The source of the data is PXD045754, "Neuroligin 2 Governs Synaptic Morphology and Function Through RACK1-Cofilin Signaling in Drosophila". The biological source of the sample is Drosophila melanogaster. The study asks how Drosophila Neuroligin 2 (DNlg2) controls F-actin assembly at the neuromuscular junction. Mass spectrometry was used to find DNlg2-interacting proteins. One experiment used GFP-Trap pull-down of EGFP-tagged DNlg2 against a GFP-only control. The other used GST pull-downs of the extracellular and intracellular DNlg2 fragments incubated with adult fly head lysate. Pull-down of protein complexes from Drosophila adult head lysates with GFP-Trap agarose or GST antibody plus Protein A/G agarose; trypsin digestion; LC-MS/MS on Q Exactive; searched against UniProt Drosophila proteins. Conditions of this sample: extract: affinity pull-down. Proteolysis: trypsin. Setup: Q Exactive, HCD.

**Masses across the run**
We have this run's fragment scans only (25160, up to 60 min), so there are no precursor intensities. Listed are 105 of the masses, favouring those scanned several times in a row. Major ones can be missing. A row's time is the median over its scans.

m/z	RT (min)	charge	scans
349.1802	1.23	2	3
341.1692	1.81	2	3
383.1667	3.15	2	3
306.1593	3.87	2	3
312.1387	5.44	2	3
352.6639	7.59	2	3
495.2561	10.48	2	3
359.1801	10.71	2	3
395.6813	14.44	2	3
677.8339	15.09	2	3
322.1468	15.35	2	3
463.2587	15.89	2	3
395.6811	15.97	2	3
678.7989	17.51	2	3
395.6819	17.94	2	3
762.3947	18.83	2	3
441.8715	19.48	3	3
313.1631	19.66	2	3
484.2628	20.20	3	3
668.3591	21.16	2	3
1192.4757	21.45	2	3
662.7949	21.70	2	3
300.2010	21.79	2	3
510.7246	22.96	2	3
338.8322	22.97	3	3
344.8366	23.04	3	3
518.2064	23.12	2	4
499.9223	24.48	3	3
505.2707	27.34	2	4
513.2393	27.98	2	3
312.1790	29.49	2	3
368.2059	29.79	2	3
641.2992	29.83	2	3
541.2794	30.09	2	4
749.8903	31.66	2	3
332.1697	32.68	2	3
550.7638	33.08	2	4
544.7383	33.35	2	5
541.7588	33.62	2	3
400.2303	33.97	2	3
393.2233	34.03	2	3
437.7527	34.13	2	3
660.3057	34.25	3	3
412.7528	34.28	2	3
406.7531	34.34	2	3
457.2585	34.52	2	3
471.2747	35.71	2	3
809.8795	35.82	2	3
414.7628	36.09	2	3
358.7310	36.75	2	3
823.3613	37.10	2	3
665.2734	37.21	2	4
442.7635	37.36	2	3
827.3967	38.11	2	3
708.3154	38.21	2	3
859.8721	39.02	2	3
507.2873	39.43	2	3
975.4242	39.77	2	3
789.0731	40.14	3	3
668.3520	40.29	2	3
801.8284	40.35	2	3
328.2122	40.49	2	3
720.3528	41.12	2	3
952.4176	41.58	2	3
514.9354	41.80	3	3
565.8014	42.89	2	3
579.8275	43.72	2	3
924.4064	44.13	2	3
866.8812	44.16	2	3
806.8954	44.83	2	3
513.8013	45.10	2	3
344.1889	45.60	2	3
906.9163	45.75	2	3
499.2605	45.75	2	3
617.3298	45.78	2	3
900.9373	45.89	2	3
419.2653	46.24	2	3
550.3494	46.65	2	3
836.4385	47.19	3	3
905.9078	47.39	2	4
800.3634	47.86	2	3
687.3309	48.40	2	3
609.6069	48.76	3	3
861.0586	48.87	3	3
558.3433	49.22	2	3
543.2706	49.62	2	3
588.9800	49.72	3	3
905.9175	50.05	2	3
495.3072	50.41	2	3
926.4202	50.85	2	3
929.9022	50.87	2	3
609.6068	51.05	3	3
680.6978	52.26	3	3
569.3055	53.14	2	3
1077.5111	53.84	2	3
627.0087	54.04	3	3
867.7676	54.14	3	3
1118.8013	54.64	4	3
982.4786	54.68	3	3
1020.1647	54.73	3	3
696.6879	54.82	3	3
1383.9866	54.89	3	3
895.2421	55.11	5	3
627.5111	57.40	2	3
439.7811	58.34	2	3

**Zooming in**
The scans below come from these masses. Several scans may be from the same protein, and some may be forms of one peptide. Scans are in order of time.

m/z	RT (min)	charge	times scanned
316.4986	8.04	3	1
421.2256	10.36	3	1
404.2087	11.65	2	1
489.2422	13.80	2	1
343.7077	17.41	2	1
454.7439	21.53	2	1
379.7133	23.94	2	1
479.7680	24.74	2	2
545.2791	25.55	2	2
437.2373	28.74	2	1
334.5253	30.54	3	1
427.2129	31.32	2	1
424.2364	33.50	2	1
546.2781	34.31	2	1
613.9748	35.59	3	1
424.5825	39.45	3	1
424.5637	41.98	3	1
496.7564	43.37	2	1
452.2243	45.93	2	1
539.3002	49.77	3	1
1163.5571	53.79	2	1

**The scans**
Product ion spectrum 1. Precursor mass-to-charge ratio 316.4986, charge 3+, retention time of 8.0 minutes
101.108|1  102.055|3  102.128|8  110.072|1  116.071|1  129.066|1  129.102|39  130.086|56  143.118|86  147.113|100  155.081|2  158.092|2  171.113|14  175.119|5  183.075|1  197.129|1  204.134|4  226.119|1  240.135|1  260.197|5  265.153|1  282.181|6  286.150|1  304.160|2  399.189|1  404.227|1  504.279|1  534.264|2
Putative IDs: not identified

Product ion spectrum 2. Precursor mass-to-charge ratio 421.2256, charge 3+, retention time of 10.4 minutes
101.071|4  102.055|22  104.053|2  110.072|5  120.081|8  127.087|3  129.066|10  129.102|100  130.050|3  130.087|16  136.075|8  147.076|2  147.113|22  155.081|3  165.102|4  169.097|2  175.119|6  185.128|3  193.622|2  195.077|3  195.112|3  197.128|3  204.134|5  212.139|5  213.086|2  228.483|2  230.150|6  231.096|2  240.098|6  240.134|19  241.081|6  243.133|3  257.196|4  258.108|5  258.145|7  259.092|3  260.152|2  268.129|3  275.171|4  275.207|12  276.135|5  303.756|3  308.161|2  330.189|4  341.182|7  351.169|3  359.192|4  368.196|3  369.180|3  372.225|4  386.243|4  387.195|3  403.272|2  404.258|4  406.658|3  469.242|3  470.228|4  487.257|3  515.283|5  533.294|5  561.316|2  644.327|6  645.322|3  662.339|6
Putative IDs:
#1 TKEQLEEEKK (high)
Fragment annotation:
101.071	imm. Q
102.055	imm. E
129.102	y1-H2O
130.087	y1-NH3
147.113	y1
193.622	y3-H2O^2
212.139	b2-H2O
230.150	b2
257.196	y2-H2O
258.145	y4-H2O^2
275.207	y2
341.182	b3-H2O
359.192	b3
386.243	y3-H2O
404.258	y3
469.242	b4-H2O
470.228	b4-NH3
487.257	b4
515.283	y4-H2O
533.294	y4
644.327	y5-H2O
662.339	y5

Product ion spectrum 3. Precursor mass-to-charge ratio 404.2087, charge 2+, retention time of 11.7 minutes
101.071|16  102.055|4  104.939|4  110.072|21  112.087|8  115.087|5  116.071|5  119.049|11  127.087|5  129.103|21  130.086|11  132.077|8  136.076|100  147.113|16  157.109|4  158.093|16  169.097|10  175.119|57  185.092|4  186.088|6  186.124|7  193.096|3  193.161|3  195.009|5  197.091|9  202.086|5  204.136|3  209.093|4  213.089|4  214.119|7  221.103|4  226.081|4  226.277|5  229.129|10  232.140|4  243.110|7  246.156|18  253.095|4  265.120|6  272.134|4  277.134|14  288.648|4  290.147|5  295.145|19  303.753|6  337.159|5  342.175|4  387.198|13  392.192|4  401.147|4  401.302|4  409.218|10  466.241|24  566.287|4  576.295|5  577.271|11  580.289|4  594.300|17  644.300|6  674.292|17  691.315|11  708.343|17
Putative IDs:
#1 VNQGYAR (high)
Fragment annotation:
101.071	imm. Q
112.087	imm. R-NH3
136.076	imm. Y
157.109	y1-H2O
158.093	y1-NH3
175.119	y1
186.088	int. QG
186.124	a2
197.091	b2-NH3
214.119	b2
229.129	y2-NH3
243.110	int. NQ
246.156	y2
342.175	b3
392.192	y3-NH3
409.218	y3
466.241	y4
577.271	y5-NH3
594.300	y5
691.315	y6-NH3
708.343	y6

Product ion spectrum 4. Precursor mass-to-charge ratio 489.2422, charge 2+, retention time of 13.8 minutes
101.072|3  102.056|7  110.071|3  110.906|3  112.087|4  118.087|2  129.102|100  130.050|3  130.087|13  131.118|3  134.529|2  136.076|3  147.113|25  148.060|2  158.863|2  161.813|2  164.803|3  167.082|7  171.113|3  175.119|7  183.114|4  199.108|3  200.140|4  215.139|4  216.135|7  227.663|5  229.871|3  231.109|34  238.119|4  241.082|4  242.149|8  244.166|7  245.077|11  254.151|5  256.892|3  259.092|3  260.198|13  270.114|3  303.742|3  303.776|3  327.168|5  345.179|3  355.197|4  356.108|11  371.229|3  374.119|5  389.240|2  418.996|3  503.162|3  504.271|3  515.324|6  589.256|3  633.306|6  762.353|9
Putative IDs:
#1 SKEEDELK (high)
Fragment annotation:
102.056	imm. E
129.102	y1-H2O
130.087	y1-NH3
147.113	y1
199.108	b2-NH3
216.135	b2
260.198	y2
327.168	b3-H2O
345.179	b3
356.108	int. EED-H2O
371.229	y3-H2O
374.119	int. EED
389.240	y3
503.162	int. EEDE
504.271	y4
589.256	b5
633.306	y5
762.353	y6

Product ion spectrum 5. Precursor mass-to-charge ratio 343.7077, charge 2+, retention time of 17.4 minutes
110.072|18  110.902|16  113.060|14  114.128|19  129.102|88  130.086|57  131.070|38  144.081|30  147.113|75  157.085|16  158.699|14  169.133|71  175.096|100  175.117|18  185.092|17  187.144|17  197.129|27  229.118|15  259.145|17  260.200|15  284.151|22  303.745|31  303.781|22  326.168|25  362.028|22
Putative IDs: unidentified

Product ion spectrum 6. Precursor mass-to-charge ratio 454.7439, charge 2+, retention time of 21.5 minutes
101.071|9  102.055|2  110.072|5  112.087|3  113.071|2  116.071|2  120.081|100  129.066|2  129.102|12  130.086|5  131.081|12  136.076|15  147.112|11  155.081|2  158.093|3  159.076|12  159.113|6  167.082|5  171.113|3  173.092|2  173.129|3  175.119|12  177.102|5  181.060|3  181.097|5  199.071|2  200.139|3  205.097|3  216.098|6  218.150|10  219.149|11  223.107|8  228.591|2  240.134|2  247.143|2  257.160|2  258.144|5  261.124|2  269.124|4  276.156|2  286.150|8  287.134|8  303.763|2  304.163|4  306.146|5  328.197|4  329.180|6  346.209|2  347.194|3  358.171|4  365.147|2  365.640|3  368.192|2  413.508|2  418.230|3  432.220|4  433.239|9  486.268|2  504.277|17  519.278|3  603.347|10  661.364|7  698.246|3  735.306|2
Putative IDs:
#1 TGFVASQAK (high)
Fragment annotation:
101.071	imm. Q
120.081	imm. F
129.102	y1-H2O
130.086	y1-NH3
131.081	a2
147.112	y1
159.076	b2
171.113	int. VA
177.102	int. GF-CO
200.139	y2-H2O
205.097	int. GF
216.098	int. SQ
218.150	y2
219.149	int. FV-CO
240.134	int. VAS-H2O
247.143	int. FV
258.144	int. VAS
269.124	int. ASQ-H2O
287.134	int. ASQ
304.163	int. GFV
306.146	b3
328.197	y3-H2O
329.180	y3-NH3
346.209	y3
358.171	int. ASQA
433.239	y4
486.268	y5-H2O
504.277	y5
603.347	y6

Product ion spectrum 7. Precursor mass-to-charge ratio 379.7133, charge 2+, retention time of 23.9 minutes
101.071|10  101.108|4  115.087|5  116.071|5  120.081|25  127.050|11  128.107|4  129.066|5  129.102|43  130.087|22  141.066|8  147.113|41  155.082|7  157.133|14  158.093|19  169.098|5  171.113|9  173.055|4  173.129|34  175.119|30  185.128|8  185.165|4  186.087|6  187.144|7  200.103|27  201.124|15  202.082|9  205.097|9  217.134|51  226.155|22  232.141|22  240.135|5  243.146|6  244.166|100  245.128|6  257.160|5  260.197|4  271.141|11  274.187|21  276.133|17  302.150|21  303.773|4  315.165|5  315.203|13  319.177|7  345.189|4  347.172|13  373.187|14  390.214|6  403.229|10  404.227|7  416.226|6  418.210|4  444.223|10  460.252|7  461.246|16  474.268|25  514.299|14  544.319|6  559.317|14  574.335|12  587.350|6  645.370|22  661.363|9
Putative IDs:
#1 PFGAAAPK (high)
Fragment annotation:
101.108	imm. K
120.081	imm. F
129.102	y1-H2O
130.087	y1-NH3
147.113	y1
200.103	int. GAA
217.134	a2
226.155	y2-H2O
240.135	int. AAP
244.166	y2
245.128	b2
271.141	int. GAAA
276.133	int. FGA
302.150	b3
315.203	y3
345.189	a4
347.172	int. FGAA
373.187	b4
416.226	a5
444.223	b5
514.299	y6
661.363	y7

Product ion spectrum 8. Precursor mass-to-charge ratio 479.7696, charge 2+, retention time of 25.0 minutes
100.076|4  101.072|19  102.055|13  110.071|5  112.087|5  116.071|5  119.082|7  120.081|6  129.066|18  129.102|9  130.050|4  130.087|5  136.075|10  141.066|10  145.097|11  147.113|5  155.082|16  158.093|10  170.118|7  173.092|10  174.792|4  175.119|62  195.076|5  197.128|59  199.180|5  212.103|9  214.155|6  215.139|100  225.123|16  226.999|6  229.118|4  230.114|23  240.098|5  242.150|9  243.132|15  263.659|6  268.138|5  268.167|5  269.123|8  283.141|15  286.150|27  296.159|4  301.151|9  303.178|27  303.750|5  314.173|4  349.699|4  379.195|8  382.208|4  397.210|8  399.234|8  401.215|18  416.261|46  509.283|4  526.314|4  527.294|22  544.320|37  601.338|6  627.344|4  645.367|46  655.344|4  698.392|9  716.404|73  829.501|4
Putative IDs:
#1 ELATQIQR (high)
Fragment annotation:
101.072	imm. Q
102.055	a1
112.087	imm. R-NH3
145.097	int. AT-CO
155.082	int. AT-H2O
158.093	y1-NH3
173.092	int. AT
175.119	y1
212.103	int. TQ-H2O
214.155	int. QI-CO
215.139	a2
225.123	b2-H2O
230.114	int. TQ
242.150	int. QI
243.132	b2
283.141	int. ATQ-H2O
286.150	y2-NH3
296.159	b3-H2O
301.151	int. ATQ
303.178	y2
314.173	b3
349.699	y6-H2O^2
397.210	b4-H2O
399.234	y3-NH3
416.261	y3
527.294	y4-NH3
544.320	y4
645.367	y5
698.392	y6-H2O
716.404	y6

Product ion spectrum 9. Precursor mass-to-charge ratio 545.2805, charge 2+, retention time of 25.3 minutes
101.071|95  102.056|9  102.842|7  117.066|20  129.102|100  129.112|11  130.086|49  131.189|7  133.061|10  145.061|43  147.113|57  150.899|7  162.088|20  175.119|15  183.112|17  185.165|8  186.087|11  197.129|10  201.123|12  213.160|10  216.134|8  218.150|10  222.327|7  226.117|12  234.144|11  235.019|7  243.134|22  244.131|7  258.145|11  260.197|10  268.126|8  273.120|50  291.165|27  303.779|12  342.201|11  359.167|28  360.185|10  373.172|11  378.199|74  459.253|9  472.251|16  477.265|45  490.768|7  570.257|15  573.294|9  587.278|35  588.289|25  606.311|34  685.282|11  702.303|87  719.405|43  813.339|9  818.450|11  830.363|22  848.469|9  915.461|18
Putative IDs:
#1 RSDLDDQLK (high)
Fragment annotation:
101.071	imm. Q
129.102	y1-H2O
129.112	a1
130.086	y1-NH3
147.113	y1
260.197	y2
359.167	b3
472.251	b4
587.278	b5
685.282	b6-NH3
702.303	b6
813.339	b7-NH3
830.363	b7

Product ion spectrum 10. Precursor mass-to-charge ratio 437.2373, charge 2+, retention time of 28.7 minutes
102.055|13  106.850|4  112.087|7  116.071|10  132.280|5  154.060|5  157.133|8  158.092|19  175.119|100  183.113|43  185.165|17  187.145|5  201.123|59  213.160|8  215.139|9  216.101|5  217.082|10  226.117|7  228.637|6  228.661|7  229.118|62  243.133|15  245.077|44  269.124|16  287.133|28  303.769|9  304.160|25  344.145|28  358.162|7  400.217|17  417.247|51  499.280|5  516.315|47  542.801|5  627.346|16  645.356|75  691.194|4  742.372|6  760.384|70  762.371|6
Putative IDs:
#1 LDEVIER (high)
Fragment annotation:
102.055	imm. E
112.087	imm. R-NH3
158.092	y1-NH3
175.119	y1
185.165	int. VI-CO
201.123	a2
213.160	int. VI
215.139	int. IE-CO
217.082	int. DE-CO
229.118	b2
243.133	int. IE
245.077	int. DE
287.133	y2-NH3
304.160	y2
344.145	int. DEV
358.162	b3
400.217	y3-NH3
417.247	y3
499.280	y4-NH3
516.315	y4
627.346	y5-H2O
645.356	y5
742.372	y6-H2O
760.384	y6

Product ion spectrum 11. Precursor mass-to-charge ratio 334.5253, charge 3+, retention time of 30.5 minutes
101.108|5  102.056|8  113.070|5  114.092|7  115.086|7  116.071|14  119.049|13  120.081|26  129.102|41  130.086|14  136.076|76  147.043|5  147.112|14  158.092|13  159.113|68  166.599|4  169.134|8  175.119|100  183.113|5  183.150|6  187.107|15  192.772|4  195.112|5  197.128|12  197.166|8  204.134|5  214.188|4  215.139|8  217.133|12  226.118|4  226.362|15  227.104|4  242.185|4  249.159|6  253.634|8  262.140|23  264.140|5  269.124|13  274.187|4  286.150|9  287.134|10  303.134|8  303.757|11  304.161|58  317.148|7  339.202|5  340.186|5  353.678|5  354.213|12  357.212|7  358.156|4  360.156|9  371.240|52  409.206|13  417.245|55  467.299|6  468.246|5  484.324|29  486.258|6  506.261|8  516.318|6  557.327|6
Against scan 10, the neutral mass is about 128.09 Da heavier. The peaks in common include scan 10's y1, y2, y3 and y4. Moved by the same mass: scan 10's b2 to 357.212 (b3 here), b3 to 486.258 (b4 here).
Putative IDs:
#1 KLDEVIER (high)
Fragment annotation:
101.108	a1
102.056	imm. E
158.092	y1-NH3
175.119	y1
214.188	a2
242.185	b2
286.150	y2-H2O
287.134	y2-NH3
304.161	y2
339.202	b3-H2O
340.186	b3-NH3
357.212	b3
417.245	y3
468.246	b4-H2O
486.258	b4
516.318	y4

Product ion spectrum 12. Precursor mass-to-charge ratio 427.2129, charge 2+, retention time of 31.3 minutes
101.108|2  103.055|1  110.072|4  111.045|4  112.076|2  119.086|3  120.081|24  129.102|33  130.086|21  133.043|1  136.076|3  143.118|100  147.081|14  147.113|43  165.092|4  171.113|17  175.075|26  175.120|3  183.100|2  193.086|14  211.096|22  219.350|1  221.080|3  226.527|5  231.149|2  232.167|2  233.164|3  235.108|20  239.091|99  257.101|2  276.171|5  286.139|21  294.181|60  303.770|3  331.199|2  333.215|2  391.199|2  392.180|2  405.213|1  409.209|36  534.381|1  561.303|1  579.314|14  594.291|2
Putative IDs: no reliable match

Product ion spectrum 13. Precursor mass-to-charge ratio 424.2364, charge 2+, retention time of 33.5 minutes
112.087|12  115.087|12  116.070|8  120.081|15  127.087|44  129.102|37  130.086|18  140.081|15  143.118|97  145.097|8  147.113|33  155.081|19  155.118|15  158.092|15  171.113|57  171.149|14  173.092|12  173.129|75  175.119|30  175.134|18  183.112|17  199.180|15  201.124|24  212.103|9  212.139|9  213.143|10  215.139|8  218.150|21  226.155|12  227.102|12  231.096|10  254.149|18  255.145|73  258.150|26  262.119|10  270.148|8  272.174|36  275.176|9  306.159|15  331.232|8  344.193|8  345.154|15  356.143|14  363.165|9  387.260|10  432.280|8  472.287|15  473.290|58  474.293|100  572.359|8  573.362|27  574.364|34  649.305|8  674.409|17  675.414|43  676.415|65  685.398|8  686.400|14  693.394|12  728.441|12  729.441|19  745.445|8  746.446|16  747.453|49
Putative IDs:
#1 GPNFTIAK (fairly high)
Fragment annotation:
120.081	imm. F
127.087	a2
129.102	y1-H2O
130.086	y1-NH3
147.113	y1
155.081	b2
201.124	y2-NH3
218.150	y2
331.232	y3
432.280	y4
693.394	y6

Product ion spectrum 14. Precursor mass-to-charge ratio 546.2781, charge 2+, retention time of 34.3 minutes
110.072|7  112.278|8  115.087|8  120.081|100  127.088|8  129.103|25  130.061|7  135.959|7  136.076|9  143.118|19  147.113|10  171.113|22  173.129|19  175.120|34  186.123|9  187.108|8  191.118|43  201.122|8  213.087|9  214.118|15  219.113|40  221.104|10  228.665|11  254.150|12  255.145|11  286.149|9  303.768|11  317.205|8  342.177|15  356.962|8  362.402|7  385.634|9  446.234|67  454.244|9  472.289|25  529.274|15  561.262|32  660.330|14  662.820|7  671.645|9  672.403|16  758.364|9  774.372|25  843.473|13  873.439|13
Putative IDs:
#1 FAVNVDSPSR (high)
Fragment annotation:
120.081	imm. F
143.118	int. AV-CO
171.113	int. AV
175.120	y1
186.123	int. VN-CO
191.118	a2
214.118	int. VN
219.113	b2
342.177	y3-NH3
446.234	y4
561.262	y5
660.330	y6
774.372	y7
873.439	y8

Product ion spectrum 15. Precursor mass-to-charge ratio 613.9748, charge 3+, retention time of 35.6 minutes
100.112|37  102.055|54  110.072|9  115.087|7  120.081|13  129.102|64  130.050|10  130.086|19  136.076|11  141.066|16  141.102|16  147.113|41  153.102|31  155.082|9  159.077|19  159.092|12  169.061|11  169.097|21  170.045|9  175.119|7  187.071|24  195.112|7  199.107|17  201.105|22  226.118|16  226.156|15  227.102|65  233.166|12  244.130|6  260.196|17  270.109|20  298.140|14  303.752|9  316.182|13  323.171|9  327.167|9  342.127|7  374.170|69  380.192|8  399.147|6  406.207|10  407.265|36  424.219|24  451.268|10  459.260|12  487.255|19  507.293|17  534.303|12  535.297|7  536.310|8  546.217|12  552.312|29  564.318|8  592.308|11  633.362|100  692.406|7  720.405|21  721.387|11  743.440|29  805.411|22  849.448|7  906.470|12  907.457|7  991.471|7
Putative IDs:
#1 KPPQTPAEGEGDPEFIK (high)
Fragment annotation:
102.055	imm. E
120.081	imm. F
129.102	y1-H2O
130.086	y1-NH3
147.113	y1
153.102	b3-H2O^2
226.156	b2
260.196	y2
270.109	int. GDP
298.140	int. PAE
316.182	b6-H2O^2
323.171	int. PPQ
327.167	int. PQT
342.127	int. DPE
374.170	int. PEF
407.265	y3
424.219	int. PPQT
451.268	b4
487.255	int. PEFI
534.303	b5-H2O
536.310	y4
552.312	b5
592.308	int. PPQTPA
633.362	y5
692.406	a7
720.405	b7
805.411	y7
849.448	b8
906.470	b9
991.471	y9

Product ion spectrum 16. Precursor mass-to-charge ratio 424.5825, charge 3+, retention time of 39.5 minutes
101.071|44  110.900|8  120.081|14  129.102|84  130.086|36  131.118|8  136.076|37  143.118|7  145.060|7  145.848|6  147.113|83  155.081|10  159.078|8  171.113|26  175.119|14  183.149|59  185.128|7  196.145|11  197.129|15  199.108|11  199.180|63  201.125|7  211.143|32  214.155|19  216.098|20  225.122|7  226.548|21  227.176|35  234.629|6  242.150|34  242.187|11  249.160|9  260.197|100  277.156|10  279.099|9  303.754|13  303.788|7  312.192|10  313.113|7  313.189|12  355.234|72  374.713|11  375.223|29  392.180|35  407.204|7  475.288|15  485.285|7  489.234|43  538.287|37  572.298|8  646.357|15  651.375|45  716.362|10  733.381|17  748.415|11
Putative IDs:
#1 LIQLASGNTNLK (high)
Fragment annotation:
101.071	imm. Q
129.102	y1-H2O
130.086	y1-NH3
147.113	y1
199.180	a2
216.098	int. ASG
227.176	b2
242.187	y2-H2O
260.197	y2
313.189	int. QLA
355.234	b3
475.288	y4
572.298	y5-NH3
646.357	y6
716.362	y7-NH3
733.381	y7

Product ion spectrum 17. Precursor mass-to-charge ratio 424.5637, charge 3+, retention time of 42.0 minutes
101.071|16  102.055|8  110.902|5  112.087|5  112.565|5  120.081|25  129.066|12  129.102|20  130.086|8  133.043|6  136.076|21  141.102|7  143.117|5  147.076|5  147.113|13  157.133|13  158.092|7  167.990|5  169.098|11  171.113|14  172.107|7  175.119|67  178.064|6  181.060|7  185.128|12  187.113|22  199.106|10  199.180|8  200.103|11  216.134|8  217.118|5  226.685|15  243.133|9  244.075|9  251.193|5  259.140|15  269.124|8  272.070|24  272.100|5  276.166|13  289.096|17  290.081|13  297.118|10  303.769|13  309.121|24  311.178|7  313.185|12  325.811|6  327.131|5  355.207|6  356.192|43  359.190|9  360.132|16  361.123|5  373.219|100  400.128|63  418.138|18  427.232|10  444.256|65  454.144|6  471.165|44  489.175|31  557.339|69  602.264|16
Putative IDs:
#1 EC[Carbamidomethyl]QALILAPTR (high)
Fragment annotation:
101.071	imm. Q
102.055	a1
112.087	imm. R-NH3
133.043	imm. C(cam)
141.102	int. AP-CO
157.133	int. AL-CO
158.092	y1-NH3
169.098	int. AP
171.113	int. PT-CO
172.107	int. QA-CO
175.119	y1
185.128	int. AL
187.113	y3^2
199.106	int. PT
200.103	int. QA
259.140	y2-NH3
272.070	b2-H2O
276.166	y2
289.096	int. C[Carbamidomethyl]Q
290.081	b2
313.185	int. QAL
355.207	y3-H2O
356.192	y3-NH3
360.132	int. C[Carbamidomethyl]QA
373.219	y3
400.128	b3-H2O
418.138	b3
427.232	y4-NH3
444.256	y4
471.165	b4-H2O
489.175	b4
557.339	y5
602.264	b5

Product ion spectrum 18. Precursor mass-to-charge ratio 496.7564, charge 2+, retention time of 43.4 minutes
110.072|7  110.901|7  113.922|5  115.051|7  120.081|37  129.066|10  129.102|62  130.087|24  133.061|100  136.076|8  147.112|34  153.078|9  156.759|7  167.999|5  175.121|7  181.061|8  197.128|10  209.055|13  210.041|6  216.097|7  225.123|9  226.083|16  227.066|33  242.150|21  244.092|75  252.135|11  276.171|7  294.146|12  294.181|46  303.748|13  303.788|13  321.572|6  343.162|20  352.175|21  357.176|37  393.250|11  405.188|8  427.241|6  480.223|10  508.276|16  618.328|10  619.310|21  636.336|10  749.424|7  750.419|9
Putative IDs:
#1 DQIQDVFK (high)
Fragment annotation:
120.081	imm. F
129.102	y1-H2O
130.087	y1-NH3
147.112	y1
216.097	a2
226.083	b2-H2O
227.066	b2-NH3
242.150	int. QI
244.092	b2
276.171	y2-H2O
294.181	y2
343.162	int. QDV
357.176	b3
393.250	y3
508.276	y4
618.328	y5-H2O
619.310	y5-NH3
636.336	y5
749.424	y6

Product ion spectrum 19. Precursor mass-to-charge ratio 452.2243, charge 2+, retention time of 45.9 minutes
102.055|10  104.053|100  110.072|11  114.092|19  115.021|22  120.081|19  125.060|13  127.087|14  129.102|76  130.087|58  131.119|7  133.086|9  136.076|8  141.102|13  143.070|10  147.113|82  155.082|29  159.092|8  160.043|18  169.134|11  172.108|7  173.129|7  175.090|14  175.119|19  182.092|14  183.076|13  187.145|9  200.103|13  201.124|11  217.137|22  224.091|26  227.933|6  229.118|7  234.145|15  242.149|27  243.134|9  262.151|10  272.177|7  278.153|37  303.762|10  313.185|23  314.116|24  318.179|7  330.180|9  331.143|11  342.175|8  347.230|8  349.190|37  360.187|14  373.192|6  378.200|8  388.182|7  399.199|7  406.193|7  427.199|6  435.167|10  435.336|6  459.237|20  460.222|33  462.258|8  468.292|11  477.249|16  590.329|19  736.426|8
Putative IDs:
#1 [Gln->pyro-Glu]-QAMLQAMK (high)
Fragment annotation:
104.053	imm. M
129.102	y1-H2O
130.087	y1-NH3
147.113	y1
155.082	a2
172.108	int. QA-CO
183.076	b2
200.103	int. QA
242.149	int. LQ
278.153	y2
313.185	int. LQA
314.116	b3
331.143	int. QAM
349.190	y3
373.192	int. MLQ
427.199	b4
459.237	y4-H2O
460.222	y4-NH3
477.249	y4
590.329	y5

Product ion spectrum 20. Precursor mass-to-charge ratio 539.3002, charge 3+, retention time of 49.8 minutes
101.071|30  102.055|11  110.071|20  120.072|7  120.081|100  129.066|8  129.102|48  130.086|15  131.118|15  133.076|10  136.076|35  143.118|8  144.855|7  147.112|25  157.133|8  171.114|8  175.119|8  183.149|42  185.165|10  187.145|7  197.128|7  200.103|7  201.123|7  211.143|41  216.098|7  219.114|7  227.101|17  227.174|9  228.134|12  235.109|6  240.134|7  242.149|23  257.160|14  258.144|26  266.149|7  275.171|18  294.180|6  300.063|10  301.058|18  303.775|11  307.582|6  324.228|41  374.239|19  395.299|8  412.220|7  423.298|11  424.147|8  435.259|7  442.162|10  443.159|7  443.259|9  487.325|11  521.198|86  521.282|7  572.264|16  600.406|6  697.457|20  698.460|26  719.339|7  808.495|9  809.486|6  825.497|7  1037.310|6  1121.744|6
Putative IDs:
#1 LQGGTDFAQPLLVQK selected as M+1 (high)
Fragment annotation:
101.071	imm. Q
120.081	imm. F
129.102	y1-H2O
130.086	y1-NH3
147.112	y1
216.098	int. GGT
242.149	b2
257.160	y2-H2O
258.144	y2-NH3
275.171	y2
324.228	int. PLL
374.239	y3
423.298	int. PLLV
487.325	y4
572.264	b6
600.406	y5
697.457	y6
698.460	y6+i
719.339	b7
808.495	y7-NH3

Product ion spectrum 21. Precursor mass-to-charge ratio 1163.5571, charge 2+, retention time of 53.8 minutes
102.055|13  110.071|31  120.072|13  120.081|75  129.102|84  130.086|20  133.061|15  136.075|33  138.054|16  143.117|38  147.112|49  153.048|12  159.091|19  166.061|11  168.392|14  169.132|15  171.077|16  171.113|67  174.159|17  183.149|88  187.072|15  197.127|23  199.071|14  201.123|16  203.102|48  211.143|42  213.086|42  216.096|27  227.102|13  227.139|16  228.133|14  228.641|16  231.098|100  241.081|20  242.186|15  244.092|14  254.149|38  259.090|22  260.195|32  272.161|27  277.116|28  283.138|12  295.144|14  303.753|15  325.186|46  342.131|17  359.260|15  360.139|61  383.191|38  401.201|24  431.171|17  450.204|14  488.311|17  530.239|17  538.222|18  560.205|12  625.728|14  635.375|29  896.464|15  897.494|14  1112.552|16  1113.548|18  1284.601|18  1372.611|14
Putative IDs:
#1 AVTEEPINTSGDTDNFFEVLK (high)
Fragment annotation:
102.055	imm. E
120.081	imm. F
129.102	y1-H2O
130.086	y1-NH3
143.117	a2
147.112	y1
171.113	b2
242.186	y2-H2O
254.149	b3-H2O
260.195	y2
272.161	b3
325.186	int. PIN
342.131	int. TEE-H2O
359.260	y3
360.139	int. TEE
383.191	b4-H2O
401.201	b4
488.311	y4
530.239	b5
635.375	y5
1112.552	y9
1113.548	y9+i
1284.601	y11

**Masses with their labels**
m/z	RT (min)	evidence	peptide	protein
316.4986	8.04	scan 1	unknown	-
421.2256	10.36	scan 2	TKEQLEEEKK	up
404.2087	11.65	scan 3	VNQGYAR	Zasp52
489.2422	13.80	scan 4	SKEEDELK	up
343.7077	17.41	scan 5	unknown	-
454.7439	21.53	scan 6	TGFVASQAK	Zasp52
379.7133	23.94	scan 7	PFGAAAPK	Zasp52
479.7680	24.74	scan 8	ELATQIQR	eIF4A
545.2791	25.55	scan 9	RSDLDDQLK	up
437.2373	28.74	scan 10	LDEVIER	aldehyde dehydrogenase (NAD(+)) (Q4QPQ0)
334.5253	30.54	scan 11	KLDEVIER	aldehyde dehydrogenase (NAD(+)) (Q4QPQ0)
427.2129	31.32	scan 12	unknown	-
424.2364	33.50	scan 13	GPNFTIAK	up
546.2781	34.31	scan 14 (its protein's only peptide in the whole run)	FAVNVDSPSR	Hgd (rests on one peptide)
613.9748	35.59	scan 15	KPPQTPAEGEGDPEFIK	up
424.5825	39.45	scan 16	LIQLASGNTNLK	aldehyde dehydrogenase (NAD(+)) (Q4QPQ0)
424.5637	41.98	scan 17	EC[Carbamidomethyl]QALILAPTR	eIF4A
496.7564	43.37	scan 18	DQIQDVFK	eIF4A
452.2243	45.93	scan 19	[Gln->pyro-Glu]-QAMLQAMK	up
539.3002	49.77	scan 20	LQGGTDFAQPLLVQK selected as M+1	Zasp52
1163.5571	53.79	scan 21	AVTEEPINTSGDTDNFFEVLK	Chd64

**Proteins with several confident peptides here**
- Scans 2, 4, 9, 13, 15 and 19: 6 peptides of Troponin T, skeletal muscle (up, P19351). These scans cover residues 24-40, 46-54, 65-72, 130-137, 143-150 and 168-177 of its 397 residues.
- Scans 3, 6, 7 and 20: 4 peptides of PDZ and LIM domain protein Zasp (Zasp52, A1ZA47). These scans cover residues 23-37, 502-516 and 1738-1746 of its 2194 residues.
- Scans 8, 17 and 18: 3 peptides of Eukaryotic initiation factor 4A (eIF4A, Q02748). These scans cover residues 98-116 and 191-198 of its 403 residues.
- Scans 10, 11 and 16: 3 peptides of aldehyde dehydrogenase (NAD(+)) (Q4QPQ0). These scans cover residues 314-325 and 475-482 of its 563 residues.